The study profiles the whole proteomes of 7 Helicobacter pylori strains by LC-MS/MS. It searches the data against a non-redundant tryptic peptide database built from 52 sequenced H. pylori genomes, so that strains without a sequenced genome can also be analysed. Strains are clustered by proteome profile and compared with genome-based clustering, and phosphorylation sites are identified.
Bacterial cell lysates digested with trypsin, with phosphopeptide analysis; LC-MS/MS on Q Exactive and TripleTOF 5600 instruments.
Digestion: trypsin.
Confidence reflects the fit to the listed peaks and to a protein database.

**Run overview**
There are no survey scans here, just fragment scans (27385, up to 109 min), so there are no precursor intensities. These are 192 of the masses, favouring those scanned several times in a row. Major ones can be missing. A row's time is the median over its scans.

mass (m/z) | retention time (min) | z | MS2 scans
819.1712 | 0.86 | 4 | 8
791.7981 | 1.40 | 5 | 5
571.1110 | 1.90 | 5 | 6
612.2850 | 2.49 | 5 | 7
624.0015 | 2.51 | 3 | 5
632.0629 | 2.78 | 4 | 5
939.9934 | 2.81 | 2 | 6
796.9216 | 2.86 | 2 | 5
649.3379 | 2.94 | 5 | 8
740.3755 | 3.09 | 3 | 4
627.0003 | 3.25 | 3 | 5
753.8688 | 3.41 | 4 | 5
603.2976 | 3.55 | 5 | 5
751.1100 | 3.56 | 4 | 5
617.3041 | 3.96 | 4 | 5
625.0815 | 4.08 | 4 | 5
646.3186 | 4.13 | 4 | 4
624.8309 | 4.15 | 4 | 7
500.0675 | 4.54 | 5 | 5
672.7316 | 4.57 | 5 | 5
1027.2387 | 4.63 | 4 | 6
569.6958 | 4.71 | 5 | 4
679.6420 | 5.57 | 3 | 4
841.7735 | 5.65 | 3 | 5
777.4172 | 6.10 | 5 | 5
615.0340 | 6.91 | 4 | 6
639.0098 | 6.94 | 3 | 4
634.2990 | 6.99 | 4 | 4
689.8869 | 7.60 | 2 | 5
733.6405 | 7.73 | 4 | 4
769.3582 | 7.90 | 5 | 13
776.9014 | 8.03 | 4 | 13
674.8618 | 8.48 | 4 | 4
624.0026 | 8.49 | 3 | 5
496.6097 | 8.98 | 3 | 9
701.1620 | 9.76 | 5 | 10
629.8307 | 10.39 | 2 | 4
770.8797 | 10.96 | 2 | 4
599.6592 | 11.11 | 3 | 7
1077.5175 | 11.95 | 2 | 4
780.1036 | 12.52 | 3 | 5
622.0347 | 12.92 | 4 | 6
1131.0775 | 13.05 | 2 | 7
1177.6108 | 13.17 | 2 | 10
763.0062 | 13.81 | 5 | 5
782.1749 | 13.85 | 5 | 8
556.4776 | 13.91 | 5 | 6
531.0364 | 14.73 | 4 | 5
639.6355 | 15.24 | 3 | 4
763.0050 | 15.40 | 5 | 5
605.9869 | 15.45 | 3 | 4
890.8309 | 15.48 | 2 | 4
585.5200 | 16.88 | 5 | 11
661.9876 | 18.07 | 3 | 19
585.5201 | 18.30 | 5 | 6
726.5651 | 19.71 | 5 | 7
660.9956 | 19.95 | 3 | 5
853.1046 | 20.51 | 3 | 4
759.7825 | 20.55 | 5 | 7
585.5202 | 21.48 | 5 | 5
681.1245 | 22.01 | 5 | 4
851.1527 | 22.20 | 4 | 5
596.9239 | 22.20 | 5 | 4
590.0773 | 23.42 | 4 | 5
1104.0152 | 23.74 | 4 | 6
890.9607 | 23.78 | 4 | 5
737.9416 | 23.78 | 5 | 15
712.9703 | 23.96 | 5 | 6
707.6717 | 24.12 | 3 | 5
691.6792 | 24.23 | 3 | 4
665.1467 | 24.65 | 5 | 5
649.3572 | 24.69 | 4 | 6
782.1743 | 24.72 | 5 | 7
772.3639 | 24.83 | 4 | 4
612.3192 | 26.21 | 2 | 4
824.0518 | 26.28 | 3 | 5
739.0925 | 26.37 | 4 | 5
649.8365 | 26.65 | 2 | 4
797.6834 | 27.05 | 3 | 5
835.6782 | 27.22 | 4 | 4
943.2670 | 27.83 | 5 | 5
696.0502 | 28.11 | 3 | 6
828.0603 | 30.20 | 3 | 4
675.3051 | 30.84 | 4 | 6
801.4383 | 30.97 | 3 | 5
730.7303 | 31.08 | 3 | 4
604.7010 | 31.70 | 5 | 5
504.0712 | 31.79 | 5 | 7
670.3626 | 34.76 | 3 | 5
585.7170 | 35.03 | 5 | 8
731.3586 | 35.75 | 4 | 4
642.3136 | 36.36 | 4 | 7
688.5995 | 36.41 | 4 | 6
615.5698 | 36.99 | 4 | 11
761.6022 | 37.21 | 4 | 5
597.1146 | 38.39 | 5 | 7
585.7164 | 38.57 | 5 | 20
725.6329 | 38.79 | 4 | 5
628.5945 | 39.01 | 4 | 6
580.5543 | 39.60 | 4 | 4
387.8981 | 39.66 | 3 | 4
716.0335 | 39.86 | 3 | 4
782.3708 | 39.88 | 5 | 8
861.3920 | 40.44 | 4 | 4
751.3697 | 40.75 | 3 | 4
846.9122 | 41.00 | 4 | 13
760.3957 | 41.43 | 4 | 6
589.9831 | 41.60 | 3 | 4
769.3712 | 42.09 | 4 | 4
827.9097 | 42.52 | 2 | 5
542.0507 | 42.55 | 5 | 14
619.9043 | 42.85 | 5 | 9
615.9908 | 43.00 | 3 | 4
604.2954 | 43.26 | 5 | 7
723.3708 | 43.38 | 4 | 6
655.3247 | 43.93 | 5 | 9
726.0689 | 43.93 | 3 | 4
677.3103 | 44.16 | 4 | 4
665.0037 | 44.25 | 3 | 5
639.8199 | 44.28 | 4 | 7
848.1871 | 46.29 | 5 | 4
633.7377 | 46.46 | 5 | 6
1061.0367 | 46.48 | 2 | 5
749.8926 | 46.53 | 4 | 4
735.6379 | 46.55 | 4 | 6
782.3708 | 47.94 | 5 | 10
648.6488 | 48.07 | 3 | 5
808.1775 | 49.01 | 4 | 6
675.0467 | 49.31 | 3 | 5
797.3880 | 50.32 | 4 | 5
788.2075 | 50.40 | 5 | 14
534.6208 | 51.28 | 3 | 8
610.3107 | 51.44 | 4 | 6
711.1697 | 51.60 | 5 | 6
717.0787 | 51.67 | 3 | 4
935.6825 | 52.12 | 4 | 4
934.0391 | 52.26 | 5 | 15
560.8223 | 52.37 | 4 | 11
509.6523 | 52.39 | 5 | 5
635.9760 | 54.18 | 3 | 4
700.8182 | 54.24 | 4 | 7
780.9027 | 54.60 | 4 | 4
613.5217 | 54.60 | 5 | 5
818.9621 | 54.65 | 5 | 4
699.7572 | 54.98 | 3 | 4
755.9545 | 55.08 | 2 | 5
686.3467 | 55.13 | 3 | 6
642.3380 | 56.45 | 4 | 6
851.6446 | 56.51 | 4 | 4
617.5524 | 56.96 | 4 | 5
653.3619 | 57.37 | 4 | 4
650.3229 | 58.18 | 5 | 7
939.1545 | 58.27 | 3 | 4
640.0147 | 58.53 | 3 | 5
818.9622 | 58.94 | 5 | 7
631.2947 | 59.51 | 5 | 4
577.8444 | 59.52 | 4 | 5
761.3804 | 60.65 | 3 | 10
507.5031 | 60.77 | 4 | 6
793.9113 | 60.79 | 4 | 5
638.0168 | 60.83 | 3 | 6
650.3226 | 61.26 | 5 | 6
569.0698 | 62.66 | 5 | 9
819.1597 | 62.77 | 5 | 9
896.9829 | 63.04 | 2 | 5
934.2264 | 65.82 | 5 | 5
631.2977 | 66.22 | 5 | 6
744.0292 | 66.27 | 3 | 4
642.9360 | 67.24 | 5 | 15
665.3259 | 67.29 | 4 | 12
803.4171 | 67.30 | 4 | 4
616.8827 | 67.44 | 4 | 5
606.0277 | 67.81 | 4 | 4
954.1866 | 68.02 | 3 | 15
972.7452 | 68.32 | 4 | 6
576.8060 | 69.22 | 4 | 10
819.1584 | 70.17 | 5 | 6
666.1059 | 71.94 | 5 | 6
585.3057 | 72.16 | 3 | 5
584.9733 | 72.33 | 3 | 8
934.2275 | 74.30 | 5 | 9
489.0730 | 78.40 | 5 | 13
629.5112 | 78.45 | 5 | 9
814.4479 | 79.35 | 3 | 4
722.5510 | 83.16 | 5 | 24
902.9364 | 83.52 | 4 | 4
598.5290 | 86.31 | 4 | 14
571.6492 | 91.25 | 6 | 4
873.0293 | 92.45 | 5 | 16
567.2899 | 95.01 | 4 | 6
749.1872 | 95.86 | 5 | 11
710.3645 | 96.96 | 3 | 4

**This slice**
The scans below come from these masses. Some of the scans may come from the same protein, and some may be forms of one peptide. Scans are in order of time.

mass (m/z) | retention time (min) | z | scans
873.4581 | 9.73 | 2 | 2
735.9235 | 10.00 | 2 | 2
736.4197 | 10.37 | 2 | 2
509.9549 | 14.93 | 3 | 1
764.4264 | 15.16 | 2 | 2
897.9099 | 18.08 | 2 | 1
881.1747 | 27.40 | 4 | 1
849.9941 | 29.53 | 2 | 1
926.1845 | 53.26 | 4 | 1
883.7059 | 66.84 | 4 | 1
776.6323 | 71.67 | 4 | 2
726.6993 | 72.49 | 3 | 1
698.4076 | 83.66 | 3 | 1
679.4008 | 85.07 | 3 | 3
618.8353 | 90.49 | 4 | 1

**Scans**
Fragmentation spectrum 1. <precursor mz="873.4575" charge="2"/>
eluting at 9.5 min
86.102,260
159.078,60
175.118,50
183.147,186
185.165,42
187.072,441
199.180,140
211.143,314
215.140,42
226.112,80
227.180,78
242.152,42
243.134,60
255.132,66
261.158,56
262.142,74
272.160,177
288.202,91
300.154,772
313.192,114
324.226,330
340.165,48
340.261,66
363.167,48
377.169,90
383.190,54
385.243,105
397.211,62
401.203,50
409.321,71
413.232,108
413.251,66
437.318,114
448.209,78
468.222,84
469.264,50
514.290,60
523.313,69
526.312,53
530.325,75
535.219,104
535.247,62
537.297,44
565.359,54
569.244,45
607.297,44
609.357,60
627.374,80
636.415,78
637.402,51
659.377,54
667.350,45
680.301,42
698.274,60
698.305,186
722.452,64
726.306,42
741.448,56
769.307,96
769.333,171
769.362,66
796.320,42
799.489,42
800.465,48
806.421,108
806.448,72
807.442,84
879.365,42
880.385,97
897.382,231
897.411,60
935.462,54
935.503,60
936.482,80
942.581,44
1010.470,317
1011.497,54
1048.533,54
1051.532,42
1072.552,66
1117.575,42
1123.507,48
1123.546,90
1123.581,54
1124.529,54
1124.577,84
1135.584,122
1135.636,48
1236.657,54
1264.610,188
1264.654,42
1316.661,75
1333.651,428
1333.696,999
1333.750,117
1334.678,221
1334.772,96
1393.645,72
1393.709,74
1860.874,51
Assigned peaks:
- y_2+ +DK, 262.14
- y_3+ +D, 377.17
- y_4+ +A, 448.21
- y_6+ +YS, 698.31
- y_7+ +A, 769.33
- y_8+ +Q, 897.38
- y_9+ +I, 1010.47
- y_10+ +L, 1123.55
- y_11+ +I, 1236.66
- y_12+ +P, 1333.70
- y_12++, 667.35
- b_2+ +DA, 187.07
- b_3+ +L, 300.15
- b_4+ +I, 413.23
- y_6-H2O+, 680.30
- y_8-NH3+, 880.39
- y_12-NH3+, 1316.66
- y_15-NH3++, 807.44
- a_2+, 159.08
- a_3+, 272.16
- a_4+, 385.24
- int(LIP), 324.23
- int(QAY), 363.17
Peptide candidates:
- DALIPILIQAYSADDK 0.75
- something unlisted 0.25

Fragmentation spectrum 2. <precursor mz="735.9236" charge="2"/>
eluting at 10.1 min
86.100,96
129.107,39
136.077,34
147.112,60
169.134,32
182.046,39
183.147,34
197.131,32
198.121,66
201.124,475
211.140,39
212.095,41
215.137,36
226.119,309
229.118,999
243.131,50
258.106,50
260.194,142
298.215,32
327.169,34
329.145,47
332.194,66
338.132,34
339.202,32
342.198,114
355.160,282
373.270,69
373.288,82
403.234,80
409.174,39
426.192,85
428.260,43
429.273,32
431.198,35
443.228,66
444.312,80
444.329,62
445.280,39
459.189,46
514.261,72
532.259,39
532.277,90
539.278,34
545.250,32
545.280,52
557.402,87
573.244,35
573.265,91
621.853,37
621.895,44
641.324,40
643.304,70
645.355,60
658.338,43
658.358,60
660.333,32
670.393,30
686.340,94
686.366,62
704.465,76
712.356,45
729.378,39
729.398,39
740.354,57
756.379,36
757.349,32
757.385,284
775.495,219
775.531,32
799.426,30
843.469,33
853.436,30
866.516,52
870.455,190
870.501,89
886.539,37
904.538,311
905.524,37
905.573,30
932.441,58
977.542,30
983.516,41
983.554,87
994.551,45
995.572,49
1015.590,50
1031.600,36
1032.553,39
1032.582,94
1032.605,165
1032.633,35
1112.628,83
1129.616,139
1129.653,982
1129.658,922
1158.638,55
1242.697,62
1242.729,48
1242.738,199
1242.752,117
Assigned peaks:
- y_1+ +K, 147.11
- y_2+ +L, 260.19
- y_3+ +I, 373.29
- y_4+ +A, 444.31
- y_5+ +L, 557.40
- y_6+ +F, 704.47
- y_7+ +A, 775.50
- y_8+ +E, 904.54
- y_9+ +Q, 1032.61
- y_10+ +P, 1129.66
- y_11+ +L, 1242.75
- b_2+ +VE, 229.12
- b_3+ +L, 342.20
- y_8-H2O+, 886.54
- y_9-NH3+, 1015.59
- y_10-NH3+, 1112.63
- a_2+, 201.12
- int(QEA), 329.15
- int(AFL), 332.19
- int(LPQ), 339.20
- int(PQE), 355.16
- int(AFLA), 403.23
- int(FLAI), 445.28
- int(PQEAF), 573.27
Peptide candidates:
- VELPQEAFLAILK 0.99

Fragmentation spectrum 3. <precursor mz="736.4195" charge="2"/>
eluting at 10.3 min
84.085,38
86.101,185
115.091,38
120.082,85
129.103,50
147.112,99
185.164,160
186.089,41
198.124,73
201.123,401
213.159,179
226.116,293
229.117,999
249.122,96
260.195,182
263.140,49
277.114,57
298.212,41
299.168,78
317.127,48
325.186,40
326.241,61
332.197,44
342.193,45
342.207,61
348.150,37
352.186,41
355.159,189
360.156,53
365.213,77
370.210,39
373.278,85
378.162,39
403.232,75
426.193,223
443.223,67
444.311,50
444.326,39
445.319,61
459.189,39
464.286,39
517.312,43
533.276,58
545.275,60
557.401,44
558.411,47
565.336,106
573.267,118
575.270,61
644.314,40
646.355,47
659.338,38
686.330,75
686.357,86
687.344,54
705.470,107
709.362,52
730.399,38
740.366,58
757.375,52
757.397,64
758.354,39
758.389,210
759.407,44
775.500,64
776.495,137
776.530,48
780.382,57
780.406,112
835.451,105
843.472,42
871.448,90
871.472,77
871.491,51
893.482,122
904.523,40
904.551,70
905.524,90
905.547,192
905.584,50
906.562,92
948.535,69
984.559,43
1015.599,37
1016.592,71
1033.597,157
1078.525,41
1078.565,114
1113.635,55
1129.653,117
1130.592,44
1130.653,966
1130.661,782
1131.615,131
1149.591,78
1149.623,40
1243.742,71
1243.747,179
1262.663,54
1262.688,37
Compared with scan 2, the neutral mass is about 0.99 Da heavier. Shared peaks include that scan's b_3+, y_1+, y_2+, y_3+, y_4+, y_5+, y_7+ and y_8+. Moved by the same mass: that scan's y_9+ to 1033.60, y_10+ to 1130.65, y_11+ to 1243.74.
Assigned peaks:
- y_1+ +K, 147.11
- y_2+ +L, 260.20
- y_3+ +I, 373.28
- y_4+ +A, 444.31
- y_5+ +L, 557.40
- y_7+ +AF, 775.50
- y_8+ +E, 904.55
- y_9+ +Q(deam), 1033.60
- y_10+ +P, 1130.65
- y_11+ +L, 1243.74
- b_2+ +VE, 229.12
- b_3+ +L, 342.21
- y_1-H2O+, 129.10
- y_9-H2O+, 1015.60
- y_10-NH3+, 1113.64
- a_2+, 201.12
- int(LAI), 298.21
- int(AFL), 332.20
- int(AFLA), 403.23
- F immonium, 120.08
Peptide candidates:
- VELPQ(deam)EAFLAILK 0.90

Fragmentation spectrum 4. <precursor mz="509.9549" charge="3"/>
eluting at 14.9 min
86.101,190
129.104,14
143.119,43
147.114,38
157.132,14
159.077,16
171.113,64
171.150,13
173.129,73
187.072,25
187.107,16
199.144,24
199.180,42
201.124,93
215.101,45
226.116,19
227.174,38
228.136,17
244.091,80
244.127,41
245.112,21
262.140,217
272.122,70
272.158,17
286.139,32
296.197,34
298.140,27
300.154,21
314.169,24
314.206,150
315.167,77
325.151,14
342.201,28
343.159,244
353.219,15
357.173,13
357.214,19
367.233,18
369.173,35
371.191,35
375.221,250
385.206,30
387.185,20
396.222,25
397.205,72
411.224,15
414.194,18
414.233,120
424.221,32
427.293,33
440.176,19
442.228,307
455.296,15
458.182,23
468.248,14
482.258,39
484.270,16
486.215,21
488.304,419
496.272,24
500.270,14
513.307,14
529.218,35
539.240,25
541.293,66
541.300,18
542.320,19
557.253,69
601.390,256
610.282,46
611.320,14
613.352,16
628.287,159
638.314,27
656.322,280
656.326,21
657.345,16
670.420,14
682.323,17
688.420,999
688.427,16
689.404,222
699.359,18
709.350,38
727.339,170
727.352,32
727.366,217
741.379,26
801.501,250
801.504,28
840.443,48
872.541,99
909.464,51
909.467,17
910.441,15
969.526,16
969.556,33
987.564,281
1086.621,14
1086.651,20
Assigned peaks:
- y_1+ +K, 147.11
- y_2+ +D, 262.14
- y_3+ +I, 375.22
- y_4+ +I, 488.30
- y_5+ +I, 601.39
- y_6+ +S, 688.43
- y_7+ +L, 801.50
- y_8+ +A, 872.54
- y_9+ +D, 987.56
- y_10+ +V, 1086.65
- b_2+ +VA, 171.11
- b_3+ +G, 228.14
- b_4+ +D, 343.16
- b_5+ +V, 442.23
- b_6+ +V, 541.30
- b_7+ +D, 656.33
- b_8+ +A, 727.37
- b_9+ +L, 840.44
- y_2-H2O+, 244.13
- y_2-NH3+, 245.11
- y_3-H2O+, 357.21
- y_6-H2O+, 670.42
- y_9-H2O+, 969.56
- b_4-H2O+, 325.15
- b_5-H2O+, 424.22
- b_7-H2O+, 638.31
- b_8-H2O+, 709.35
- b_10-H2O+, 909.47
- a_2+, 143.12
- a_4+, 315.17
- a_5+, 414.23
- int(AGD), 244.09
- int(GDV), 272.12
- int(ALS), 272.16
- int(VDA), 286.14
- int(LSI-H2O), 296.20
- int(DAL), 300.15
- int(DVV), 314.17
- int(LSI), 314.21
- int(IID), 342.20
- int(GDVV), 371.19
- int(VVDA), 385.21
- int(DALS), 387.19
- int(LSII), 427.29
Peptide candidates:
- VAGDVVDALSIIIDK 0.99

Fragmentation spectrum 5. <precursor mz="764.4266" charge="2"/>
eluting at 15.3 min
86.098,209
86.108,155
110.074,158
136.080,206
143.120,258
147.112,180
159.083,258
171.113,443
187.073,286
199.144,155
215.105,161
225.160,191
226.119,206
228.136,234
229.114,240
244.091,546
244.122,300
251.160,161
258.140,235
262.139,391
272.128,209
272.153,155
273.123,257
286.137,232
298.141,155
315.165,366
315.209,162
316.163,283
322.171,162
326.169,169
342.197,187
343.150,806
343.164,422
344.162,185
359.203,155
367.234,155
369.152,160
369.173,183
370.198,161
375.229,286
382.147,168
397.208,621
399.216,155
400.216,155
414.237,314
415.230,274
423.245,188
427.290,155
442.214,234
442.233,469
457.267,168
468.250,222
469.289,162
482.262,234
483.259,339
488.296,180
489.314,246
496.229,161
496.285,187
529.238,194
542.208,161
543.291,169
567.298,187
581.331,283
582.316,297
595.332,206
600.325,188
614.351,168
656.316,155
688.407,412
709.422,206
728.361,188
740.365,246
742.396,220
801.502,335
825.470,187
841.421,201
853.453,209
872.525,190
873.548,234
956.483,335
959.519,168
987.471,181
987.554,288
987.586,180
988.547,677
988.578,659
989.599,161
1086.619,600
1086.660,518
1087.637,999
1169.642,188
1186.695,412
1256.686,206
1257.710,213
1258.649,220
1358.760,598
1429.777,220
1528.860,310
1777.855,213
The same neutral mass as scan 4, at another charge and at about the same time. The peaks in common include that scan's b_5+, b_7+, y_1+, y_2+, y_3+, y_7+, y_9+ and y_10+.
Assigned peaks:
- y_1+ +K, 147.11
- y_2+ +D, 262.14
- y_3+ +I, 375.23
- y_7+, 801.50
- y_9+ +DA, 987.59
- y_10+ +V, 1086.66
- b_2+ +VA, 171.11
- b_3+ +G, 228.14
- b_4+ +D, 343.16
- b_5+ +V, 442.23
- b_7+ +VD, 656.32
- a_2+, 143.12
- a_5+, 414.24
- L/I immonium, 86.10
Peptide candidates:
- VAGDVVDALSIIIDK 0.99

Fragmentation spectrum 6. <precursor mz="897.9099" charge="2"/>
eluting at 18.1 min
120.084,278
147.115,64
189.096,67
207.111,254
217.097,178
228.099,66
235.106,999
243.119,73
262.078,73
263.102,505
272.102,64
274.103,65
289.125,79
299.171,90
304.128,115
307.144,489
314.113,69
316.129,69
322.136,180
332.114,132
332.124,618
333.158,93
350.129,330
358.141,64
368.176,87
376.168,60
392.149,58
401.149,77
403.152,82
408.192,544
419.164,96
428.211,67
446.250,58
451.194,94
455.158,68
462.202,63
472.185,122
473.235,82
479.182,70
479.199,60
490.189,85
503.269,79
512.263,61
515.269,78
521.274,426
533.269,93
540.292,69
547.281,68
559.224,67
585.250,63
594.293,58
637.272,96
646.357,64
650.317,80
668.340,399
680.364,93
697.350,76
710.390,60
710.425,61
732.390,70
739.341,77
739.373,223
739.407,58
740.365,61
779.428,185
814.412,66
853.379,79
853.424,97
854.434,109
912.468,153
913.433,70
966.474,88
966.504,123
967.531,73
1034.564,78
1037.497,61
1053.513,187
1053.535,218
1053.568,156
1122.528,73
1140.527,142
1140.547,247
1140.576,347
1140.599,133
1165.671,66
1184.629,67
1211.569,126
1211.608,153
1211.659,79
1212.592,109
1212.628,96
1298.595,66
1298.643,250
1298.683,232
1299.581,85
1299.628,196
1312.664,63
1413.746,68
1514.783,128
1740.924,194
Assigned peaks:
- y_1+ +K, 147.12
- y_2+ +C(cam), 307.14
- y_3+ +T, 408.19
- y_4+ +L, 521.27
- y_5+ +F, 668.34
- y_6+ +A, 739.37
- y_7+ +N, 853.42
- y_8+ +L, 966.50
- y_9+ +S, 1053.54
- y_10+ +S, 1140.58
- y_11+ +A, 1211.61
- y_12+ +S, 1298.64
- b_2+ +DF, 263.10
- b_3+ +S, 350.13
- y_4-H2O+, 503.27
- b_3-H2O+, 332.12
- b_4-H2O+, 479.20
- b_6-H2O+, 637.27
- a_2+, 235.11
- a_3+, 322.14
- int(LNA), 299.17
- int(NAF), 333.16
Peptide candidates:
- DFSFSASSLNAFLTC(cam)K 0.99

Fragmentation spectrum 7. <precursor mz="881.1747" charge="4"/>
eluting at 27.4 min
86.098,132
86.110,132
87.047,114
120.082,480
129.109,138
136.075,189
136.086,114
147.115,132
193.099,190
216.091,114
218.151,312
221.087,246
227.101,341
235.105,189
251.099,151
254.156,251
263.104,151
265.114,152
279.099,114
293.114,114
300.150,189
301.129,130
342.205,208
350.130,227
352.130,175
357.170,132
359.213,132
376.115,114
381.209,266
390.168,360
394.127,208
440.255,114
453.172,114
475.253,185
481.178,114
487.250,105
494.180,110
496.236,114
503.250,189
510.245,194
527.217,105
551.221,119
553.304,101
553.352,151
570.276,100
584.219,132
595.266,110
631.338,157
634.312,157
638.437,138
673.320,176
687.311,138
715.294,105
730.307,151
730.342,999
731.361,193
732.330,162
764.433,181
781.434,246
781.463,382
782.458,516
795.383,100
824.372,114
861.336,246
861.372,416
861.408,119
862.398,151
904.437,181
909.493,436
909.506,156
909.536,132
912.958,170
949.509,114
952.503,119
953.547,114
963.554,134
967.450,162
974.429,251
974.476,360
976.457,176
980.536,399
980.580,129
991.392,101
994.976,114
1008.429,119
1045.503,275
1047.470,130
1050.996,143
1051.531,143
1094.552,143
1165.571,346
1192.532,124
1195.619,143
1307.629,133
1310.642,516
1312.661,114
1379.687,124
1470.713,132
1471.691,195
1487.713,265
Assigned peaks:
- y_1+ +K, 147.12
- y_2+ +A, 218.15
- y_3+ +Y, 381.21
- y_5+ +YE, 673.32
- y_6+ +G, 730.34
- y_7+ +M, 861.37
- y_8+ +L, 974.48
- y_9+ +A, 1045.50
- b_2+ +RP, 254.16
- b_4+ +SV, 440.26
- b_5+ +L, 553.35
- b_7+ +LD, 781.46
- b_9+ +AG, 909.51
- b_10+ +A, 980.54
- b_14+, 1471.69
- b_18++, 994.98
- b_19++ +L, 1051.53
- b_21++ +ID, 1165.57
- b_7-NH3+, 764.43
- b_17-H2O++, 904.44
- int(LLD), 342.21
- int(MGY), 352.13
- int(PEY), 390.17
- int(MGYE), 481.18
- int(PEYL), 503.25
- int(YEYA), 527.22
- int(PEYLID), 731.36
- L/I immonium, 86.10
- F immonium, 120.08
- Y immonium, 136.08
Peptide candidates:
- RPSVLLDAGAN(deam)TDC(cam)KPEYLIDFALMGYEYAK 0.75
- RPSVLLDAGANTDC(cam)KPEYLIDFALMGYEYAK as its M+1 isotope 0.05
- something unlisted 0.20
Either deamidation, or the instrument picked a heavier isotope.

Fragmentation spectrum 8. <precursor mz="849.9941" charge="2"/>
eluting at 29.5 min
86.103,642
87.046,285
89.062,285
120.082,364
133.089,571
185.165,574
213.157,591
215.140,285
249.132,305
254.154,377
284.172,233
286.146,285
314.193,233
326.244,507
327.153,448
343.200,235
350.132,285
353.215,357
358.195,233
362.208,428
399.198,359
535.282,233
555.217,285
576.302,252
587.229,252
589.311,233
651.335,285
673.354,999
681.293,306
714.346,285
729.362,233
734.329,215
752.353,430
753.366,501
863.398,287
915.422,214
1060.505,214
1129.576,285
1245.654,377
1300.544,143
Assigned peaks: no ion series assigned
Peptide candidates: unknown

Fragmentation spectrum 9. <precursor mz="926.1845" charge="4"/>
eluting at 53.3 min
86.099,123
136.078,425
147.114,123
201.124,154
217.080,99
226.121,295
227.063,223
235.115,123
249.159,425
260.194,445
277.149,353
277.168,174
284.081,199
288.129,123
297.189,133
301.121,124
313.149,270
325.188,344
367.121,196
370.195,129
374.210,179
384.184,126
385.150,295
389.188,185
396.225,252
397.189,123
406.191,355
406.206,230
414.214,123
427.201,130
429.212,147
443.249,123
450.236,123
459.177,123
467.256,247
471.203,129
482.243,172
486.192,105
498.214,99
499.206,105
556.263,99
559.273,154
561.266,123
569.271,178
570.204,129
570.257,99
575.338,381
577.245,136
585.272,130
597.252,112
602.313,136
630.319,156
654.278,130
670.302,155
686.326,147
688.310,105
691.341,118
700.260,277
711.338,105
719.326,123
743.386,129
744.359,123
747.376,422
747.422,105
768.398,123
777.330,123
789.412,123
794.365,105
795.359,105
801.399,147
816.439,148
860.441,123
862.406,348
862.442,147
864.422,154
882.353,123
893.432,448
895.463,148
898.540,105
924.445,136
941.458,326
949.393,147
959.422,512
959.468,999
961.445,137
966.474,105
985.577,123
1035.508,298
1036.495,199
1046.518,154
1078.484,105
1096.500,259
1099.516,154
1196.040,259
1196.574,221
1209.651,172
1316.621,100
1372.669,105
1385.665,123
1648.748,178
Assigned peaks:
- y_1+ +K, 147.11
- y_2+ +L, 260.19
- y_5+ +ISD, 575.34
- y_7+ +GD, 747.38
- y_8+ +N(deam), 862.41
- y_9+ +P, 959.47
- y_10+ +H, 1096.50
- y_12+ +YL, 1372.67
- y_14+ +EF, 1648.75
- y_22++, 1196.04
- y_30+++, 1099.52
- b_2+ +YL, 277.15
- b_3+ +E, 406.19
- b_4+ +Y, 569.27
- b_6+ +PQ, 794.37
- b_7+ +V, 893.43
- b_9+ +AA, 1035.51
- y_9-H2O+, 941.46
- b_6-NH3+, 777.33
- a_2+, 249.16
- int(PQVAA), 467.26
- int(PN(deam)GDI), 498.21
- int(PQVAAY), 630.32
- L/I immonium, 86.10
- Y immonium, 136.08
Peptide candidates:
- YLEYPQVAAYLGQDGTNAVEFYLHPN(deam)GDISDLK 0.90

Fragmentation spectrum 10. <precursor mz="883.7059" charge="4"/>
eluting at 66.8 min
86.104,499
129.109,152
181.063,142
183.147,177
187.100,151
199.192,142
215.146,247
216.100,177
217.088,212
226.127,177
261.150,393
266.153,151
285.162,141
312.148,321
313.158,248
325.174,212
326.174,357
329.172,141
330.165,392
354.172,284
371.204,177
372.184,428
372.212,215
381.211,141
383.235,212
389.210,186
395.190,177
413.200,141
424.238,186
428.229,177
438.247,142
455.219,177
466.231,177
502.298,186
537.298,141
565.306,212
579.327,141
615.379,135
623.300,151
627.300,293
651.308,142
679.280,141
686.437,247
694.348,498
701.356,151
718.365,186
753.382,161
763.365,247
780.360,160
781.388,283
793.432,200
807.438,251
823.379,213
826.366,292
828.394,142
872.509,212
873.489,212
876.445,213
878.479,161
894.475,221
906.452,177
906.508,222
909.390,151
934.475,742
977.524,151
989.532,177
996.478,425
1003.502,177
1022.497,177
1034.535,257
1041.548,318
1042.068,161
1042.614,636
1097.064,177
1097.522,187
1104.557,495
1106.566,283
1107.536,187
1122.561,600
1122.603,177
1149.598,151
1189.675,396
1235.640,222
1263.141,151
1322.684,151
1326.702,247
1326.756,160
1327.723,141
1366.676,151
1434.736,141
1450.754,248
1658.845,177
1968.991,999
Assigned peaks:
- y_3+ +QNK, 389.21
- y_4+ +L, 502.30
- y_5+ +L, 615.38
- y_7+ +WA, 872.51
- y_9+ +GL, 1042.61
- y_10+ +F, 1189.68
- y_11+ +H, 1326.76
- y_16++, 934.48
- y_17+ +T, 1968.99
- y_18++ +I, 1041.55
- y_22++, 1263.14
- b_3+ +ESL, 330.17
- b_8+, 781.39
- b_9+ +L, 894.48
- b_11+ +LD, 1122.56
- b_12+ +I, 1235.64
- b_13+ +S, 1322.68
- b_14+ +Q, 1450.75
- y_3-H2O+, 371.20
- y_3-NH3+, 372.18
- y_19-NH3++, 1097.06
- b_8-H2O+, 763.37
- b_9-H2O+, 876.45
- b_10-H2O+, 989.53
- b_11-H2O+, 1104.56
- a_8+, 753.38
- int(PIDS), 413.20
- int(GLWA), 428.23
Peptide candidates:
- ESLVSAGHLLDISQITPIDSEHFGLWALLQNK 0.99

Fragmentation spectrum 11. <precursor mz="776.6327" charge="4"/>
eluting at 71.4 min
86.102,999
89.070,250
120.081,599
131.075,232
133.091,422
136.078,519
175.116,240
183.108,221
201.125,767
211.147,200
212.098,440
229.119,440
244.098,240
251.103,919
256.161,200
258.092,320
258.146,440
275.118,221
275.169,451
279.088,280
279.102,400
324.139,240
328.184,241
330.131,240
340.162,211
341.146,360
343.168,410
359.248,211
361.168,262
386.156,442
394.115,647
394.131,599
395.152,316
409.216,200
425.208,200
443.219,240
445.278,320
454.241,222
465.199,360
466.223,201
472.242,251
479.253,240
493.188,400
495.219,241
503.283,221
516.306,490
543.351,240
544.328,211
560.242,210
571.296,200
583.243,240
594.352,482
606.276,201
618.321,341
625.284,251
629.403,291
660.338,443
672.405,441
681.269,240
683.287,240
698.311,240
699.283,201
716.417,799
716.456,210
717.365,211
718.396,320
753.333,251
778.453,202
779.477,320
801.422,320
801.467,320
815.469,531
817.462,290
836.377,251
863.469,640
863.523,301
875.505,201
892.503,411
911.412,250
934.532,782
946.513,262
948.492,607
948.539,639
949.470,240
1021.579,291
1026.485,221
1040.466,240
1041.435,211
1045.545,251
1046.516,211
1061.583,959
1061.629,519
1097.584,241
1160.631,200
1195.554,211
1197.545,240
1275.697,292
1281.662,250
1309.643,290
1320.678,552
Assigned peaks:
- y_2+ +QK, 275.17
- y_4+ +GL, 445.28
- y_5+ +A, 516.31
- y_6+ +I, 629.40
- y_7+ +S, 716.42
- y_9+ +AF, 934.53
- y_12++ +PC(cam)Q, 660.34
- b_2+ +DL, 229.12
- b_3+ +N, 343.17
- b_6+ +PNE, 683.29
- b_9+ +LED, 1040.47
- b_12+ +VGL, 1309.64
- y_2-NH3+, 258.15
- a_2+, 201.13
- int(PNE), 341.15
- F immonium, 120.08
Peptide candidates:
- DLNPNELEDVGLISAGFPC(cam)QAFSIAGLQK 0.90

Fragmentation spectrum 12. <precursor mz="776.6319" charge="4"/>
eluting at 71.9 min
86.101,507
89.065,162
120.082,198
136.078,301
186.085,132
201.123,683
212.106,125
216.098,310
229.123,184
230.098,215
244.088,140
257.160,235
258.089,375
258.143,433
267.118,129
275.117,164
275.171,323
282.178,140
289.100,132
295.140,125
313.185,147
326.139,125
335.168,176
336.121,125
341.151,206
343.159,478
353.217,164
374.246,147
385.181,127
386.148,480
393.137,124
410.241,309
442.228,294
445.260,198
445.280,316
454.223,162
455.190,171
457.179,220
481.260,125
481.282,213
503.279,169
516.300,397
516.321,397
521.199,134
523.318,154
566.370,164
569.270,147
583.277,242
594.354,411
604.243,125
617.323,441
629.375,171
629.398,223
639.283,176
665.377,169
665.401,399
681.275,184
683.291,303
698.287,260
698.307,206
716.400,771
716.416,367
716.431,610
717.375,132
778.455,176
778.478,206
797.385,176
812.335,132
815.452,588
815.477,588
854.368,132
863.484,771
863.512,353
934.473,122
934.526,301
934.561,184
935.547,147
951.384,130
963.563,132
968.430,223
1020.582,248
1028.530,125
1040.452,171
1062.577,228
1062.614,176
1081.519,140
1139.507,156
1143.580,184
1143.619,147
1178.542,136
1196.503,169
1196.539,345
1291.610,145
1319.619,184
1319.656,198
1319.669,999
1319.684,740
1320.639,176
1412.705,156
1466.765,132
The same precursor as scan 11. Shared peaks include scan 11's b_3+, b_6+, b_9+, y_2+, y_4+, y_6+, y_7+ and y_9+.
Assigned peaks:
- y_2+ +QK, 275.17
- y_4+ +GL, 445.28
- y_5+ +A, 516.32
- y_6+ +I, 629.40
- y_7+ +S, 716.43
- y_8+ +F, 863.51
- y_9+ +A, 934.53
- y_10+ +Q, 1062.58
- y_12+ +PC(cam), 1319.68
- y_13+ +F, 1466.77
- b_3+ +DLN, 343.16
- b_6+ +PNE, 683.29
- b_9+ +LED, 1040.45
- b_10+ +V, 1139.51
- b_11+ +G, 1196.54
- y_2-H2O+, 257.16
- y_2-NH3+, 258.14
- b_3-NH3+, 326.14
- b_11-H2O+, 1178.54
- b_12-H2O+, 1291.61
- a_2+, 201.12
- int(SAG), 216.10
- int(PC(cam)Q), 386.15
- int(NPNE), 455.19
- F immonium, 120.08
Peptide candidates:
- DLNPNELEDVGLISAGFPC(cam)QAFSIAGLQK 0.99
Likely co-fragmented peptide: APLAQIAINAGYDGGVVVNEVQK (3+), giving b_3+ 282.18, b_4+ 353.22, y_4+ 503.28, y_5+ 617.32, b_7+ 665.40, b_8+ 778.48, b_10+ 963.56, b_11+ 1020.58

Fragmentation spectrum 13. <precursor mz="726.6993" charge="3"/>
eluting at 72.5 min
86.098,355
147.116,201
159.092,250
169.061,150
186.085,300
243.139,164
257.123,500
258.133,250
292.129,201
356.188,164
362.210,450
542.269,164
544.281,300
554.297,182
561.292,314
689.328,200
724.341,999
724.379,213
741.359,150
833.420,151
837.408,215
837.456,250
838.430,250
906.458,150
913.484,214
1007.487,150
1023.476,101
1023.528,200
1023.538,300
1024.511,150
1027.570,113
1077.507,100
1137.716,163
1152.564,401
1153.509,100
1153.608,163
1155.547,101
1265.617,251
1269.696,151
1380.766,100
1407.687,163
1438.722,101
Assigned peaks:
- y_3+ +SQK, 362.21
- y_5+ +QA, 561.29
- y_7+ +LY, 837.46
- y_8+ +W, 1023.53
- y_9+ +E, 1152.56
- b_2+ +AN, 186.09
- b_3+ +A, 257.12
- y_5-NH3+, 544.28
- b_2-NH3+, 169.06
- L/I immonium, 86.10
- W immonium, 159.09
Peptide candidates:
- ANALVDSEIIEWLYQASQK 0.90

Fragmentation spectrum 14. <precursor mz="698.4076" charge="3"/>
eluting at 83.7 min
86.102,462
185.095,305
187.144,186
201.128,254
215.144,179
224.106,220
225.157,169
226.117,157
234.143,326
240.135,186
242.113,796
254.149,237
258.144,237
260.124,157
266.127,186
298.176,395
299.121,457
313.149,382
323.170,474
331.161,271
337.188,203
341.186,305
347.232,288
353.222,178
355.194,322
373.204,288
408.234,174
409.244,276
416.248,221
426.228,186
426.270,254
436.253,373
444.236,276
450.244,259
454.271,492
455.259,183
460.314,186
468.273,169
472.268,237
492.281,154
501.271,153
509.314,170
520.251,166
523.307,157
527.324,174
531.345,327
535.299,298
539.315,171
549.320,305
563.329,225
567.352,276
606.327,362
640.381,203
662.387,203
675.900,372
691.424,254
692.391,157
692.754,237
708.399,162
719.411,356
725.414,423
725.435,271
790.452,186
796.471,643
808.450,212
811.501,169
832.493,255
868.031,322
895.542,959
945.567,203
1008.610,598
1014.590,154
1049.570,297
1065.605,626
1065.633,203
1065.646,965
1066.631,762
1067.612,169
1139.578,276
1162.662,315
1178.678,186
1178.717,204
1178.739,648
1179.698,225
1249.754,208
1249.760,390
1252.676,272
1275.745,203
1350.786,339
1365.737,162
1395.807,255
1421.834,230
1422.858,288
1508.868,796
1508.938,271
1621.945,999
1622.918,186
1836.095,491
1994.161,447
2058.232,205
Assigned peaks:
- y_2+ +SK, 234.14
- y_3+ +L, 347.23
- y_4+ +L, 460.31
- y_5+ +A, 531.35
- y_6+ +H(cam), 725.44
- y_7+ +A, 796.47
- y_8+ +V, 895.54
- y_9+ +I, 1008.61
- y_10+ +G, 1065.65
- y_11+ +I, 1178.72
- y_12+ +A, 1249.76
- y_13+ +T, 1350.79
- y_13++, 675.90
- y_14+ +A, 1421.83
- y_15+ +S, 1508.87
- y_16+ +L, 1621.95
- y_16++, 811.50
- y_17++ +L, 868.03
- y_18+ +T, 1836.10
- y_20+ +GT, 1994.16
- b_3+ +VGT, 258.14
- b_5+ +TL, 472.27
- y_6-NH3+, 708.40
- b_3-H2O+, 240.14
- b_4-H2O+, 341.19
- b_5-H2O+, 454.27
- b_6-H2O+, 567.35
- b_8-H2O+, 725.41
- b_12-H2O+, 1067.61
- b_17-H2O++, 808.45
- int(GTT-H2O), 242.11
- int(GTT), 260.12
- int(SATA), 331.16
- int(GTTL), 373.20
- int(AH(cam)AL), 450.24
Peptide candidates:
- VGTTLLSATAIGIVAH(cam)ALLSK 0.90

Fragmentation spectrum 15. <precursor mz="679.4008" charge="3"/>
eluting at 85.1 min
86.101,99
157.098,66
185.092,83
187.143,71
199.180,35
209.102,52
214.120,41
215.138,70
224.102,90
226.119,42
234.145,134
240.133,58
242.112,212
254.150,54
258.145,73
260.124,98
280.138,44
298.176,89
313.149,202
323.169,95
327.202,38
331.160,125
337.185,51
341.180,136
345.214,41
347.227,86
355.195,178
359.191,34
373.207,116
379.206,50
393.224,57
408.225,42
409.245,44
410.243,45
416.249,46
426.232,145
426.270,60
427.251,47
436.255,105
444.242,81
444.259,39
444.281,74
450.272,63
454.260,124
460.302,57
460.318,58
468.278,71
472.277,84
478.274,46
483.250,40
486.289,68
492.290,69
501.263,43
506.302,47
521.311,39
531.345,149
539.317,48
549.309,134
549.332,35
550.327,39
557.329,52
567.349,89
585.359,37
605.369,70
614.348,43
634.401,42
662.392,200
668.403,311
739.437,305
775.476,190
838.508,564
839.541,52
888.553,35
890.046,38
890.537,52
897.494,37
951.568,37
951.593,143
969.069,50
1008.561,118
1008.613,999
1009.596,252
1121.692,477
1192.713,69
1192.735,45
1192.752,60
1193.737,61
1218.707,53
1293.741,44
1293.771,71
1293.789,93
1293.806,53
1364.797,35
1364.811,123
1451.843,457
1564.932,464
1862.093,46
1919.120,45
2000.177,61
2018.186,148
Relative to scan 14, this peptide measures about 57.02 Da lighter. Shared peaks include scan 14's b_3+, b_5+, y_2+, y_3+, y_4+ and y_5+. Shifted by that mass: scan 14's y_6+ to 668.40, y_7+ to 739.44, y_8+ to 838.51, y_9+ to 951.59, y_10+ to 1008.61.
Assigned peaks:
- y_2+ +SK, 234.15
- y_3+ +L, 347.23
- y_4+ +L, 460.32
- y_5+ +A, 531.35
- y_6+ +H, 668.40
- y_7+ +A, 739.44
- y_8+ +V, 838.51
- y_9+ +I, 951.59
- y_10+ +G, 1008.61
- y_11+ +I, 1121.69
- y_12+ +A, 1192.74
- y_13+ +T, 1293.79
- y_14+ +A, 1364.81
- y_15+ +S, 1451.84
- y_16+ +L, 1564.93
- y_18++ +TL, 890.05
- y_20++ +GT, 969.07
- b_2+ +VG, 157.10
- b_3+ +T, 258.15
- b_4+ +T, 359.19
- b_5+ +L, 472.28
- b_6+ +L, 585.36
- y_19-H2O+, 1862.09
- y_20-H2O+, 1919.12
- b_3-H2O+, 240.13
- b_4-H2O+, 341.18
- b_5-H2O+, 454.26
- b_6-H2O+, 567.35
- b_10-H2O+, 897.49
- a_5+, 444.28
- int(TL-CO), 187.14
- int(AH), 209.10
- int(TL), 215.14
- int(GTT-H2O), 242.11
- int(GTT), 260.12
- int(AHA), 280.14
- int(SATA), 331.16
- int(GTTL), 373.21
- int(VAHA), 379.21
- int(AHAL), 393.22
- y_12+ isotope, 1193.74
Peptide candidates:
- VGTTLLSATAIGIVAHALLSK 0.99

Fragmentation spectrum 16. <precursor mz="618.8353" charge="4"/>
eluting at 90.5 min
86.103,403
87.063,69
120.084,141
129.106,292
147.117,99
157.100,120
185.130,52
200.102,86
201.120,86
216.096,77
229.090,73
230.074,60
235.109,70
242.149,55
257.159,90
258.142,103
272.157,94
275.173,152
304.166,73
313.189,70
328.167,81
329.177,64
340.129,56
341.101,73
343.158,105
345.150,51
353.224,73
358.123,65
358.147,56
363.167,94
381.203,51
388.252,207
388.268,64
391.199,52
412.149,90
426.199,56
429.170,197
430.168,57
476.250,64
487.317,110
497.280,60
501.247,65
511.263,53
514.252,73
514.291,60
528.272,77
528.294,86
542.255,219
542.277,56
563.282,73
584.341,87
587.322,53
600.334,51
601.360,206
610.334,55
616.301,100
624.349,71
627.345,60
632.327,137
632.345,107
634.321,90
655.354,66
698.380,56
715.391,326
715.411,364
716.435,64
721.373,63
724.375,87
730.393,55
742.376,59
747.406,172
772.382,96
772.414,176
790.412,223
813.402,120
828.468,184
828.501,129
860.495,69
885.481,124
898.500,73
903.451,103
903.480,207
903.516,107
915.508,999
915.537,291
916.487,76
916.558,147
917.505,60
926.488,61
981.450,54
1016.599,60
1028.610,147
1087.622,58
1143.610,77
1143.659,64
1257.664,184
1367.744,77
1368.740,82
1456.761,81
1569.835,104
Assigned peaks:
- y_2+ +QK, 275.17
- y_3+ +L, 388.25
- y_4+ +V, 487.32
- y_5+ +N, 601.36
- y_6+ +N, 715.41
- y_7+ +L, 828.50
- y_8+ +S, 915.54
- y_9+ +I, 1028.61
- y_10+ +D, 1143.66
- y_11+ +N, 1257.66
- y_13+ +AQ, 1456.76
- y_14+ +L, 1569.84
- b_2+ +GV, 157.10
- b_3+ +F, 304.17
- b_4+ +S, 391.20
- b_6+ +QI, 632.35
- b_8+ +SA, 790.41
- b_9+ +I, 903.48
- b_11+ +LA, 1087.62
- y_2-H2O+, 257.16
- y_2-NH3+, 258.14
- y_5-NH3+, 584.34
- y_6-NH3+, 698.38
- y_8-NH3+, 898.50
- y_12-H2O+, 1367.74
- b_5-H2O+, 501.25
- b_8-H2O+, 772.41
- b_9-H2O+, 885.48
- int(LAQ), 313.19
- int(FSQ), 363.17
- int(FSQI), 476.25
- y_12-H2O+ isotope, 1368.74
Peptide candidates:
- GVFSQISAILAQNDISLNNVLQK 0.99

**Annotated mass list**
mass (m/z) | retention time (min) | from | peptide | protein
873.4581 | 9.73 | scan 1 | DALIPILIQAYSADDK (uncertain) | -
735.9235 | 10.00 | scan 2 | VELPQEAFLAILK | lepA
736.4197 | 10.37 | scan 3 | VELPQ(deam)EAFLAILK | lepA
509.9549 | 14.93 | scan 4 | VAGDVVDALSIIIDK | lepA
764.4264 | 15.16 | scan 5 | VAGDVVDALSIIIDK | lepA
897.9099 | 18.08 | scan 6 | DFSFSASSLNAFLTC(cam)K | Exonuclease (A0AAE5NZJ4)
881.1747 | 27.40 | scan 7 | RPSVLLDAGAN(deam)TDC(cam)KPEYLIDFALMGYEYAK (uncertain) | plsX, if the peptide is right
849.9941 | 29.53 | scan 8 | not assigned | -
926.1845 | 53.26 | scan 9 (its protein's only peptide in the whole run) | YLEYPQVAAYLGQDGTNAVEFYLHPN(deam)GDISDLK | a variant or close relative of Energy transducer TonB (A0A3N5DF83) (rests on one peptide)
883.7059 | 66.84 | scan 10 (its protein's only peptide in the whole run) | ESLVSAGHLLDISQITPIDSEHFGLWALLQNK | dxr (rests on one peptide)
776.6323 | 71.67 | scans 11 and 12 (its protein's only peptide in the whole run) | DLNPNELEDVGLISAGFPC(cam)QAFSIAGLQK | DNA (cytosine-5-)-methyltransferase (A0AAE7PII2) (rests on one peptide)
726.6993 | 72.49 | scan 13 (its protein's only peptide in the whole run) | ANALVDSEIIEWLYQASQK | ppk (rests on one peptide)
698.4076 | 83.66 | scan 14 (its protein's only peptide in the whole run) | VGTTLLSATAIGIVAH(cam)ALLSK | Ni/Fe hydrogenase (A0A1Q9J9Y9) (rests on one peptide)
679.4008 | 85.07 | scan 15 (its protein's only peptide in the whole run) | VGTTLLSATAIGIVAHALLSK | Ni/Fe hydrogenase (A0A1Q9J9Y9) (rests on one peptide)
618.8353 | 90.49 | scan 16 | GVFSQISAILAQNDISLNNVLQK | hom

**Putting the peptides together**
- Scans 2, 3, 4 and 5: 2 peptides of Elongation factor 4 (lepA, O25122). These scans cover residues 494-508 and 588-600 of its 602 residues.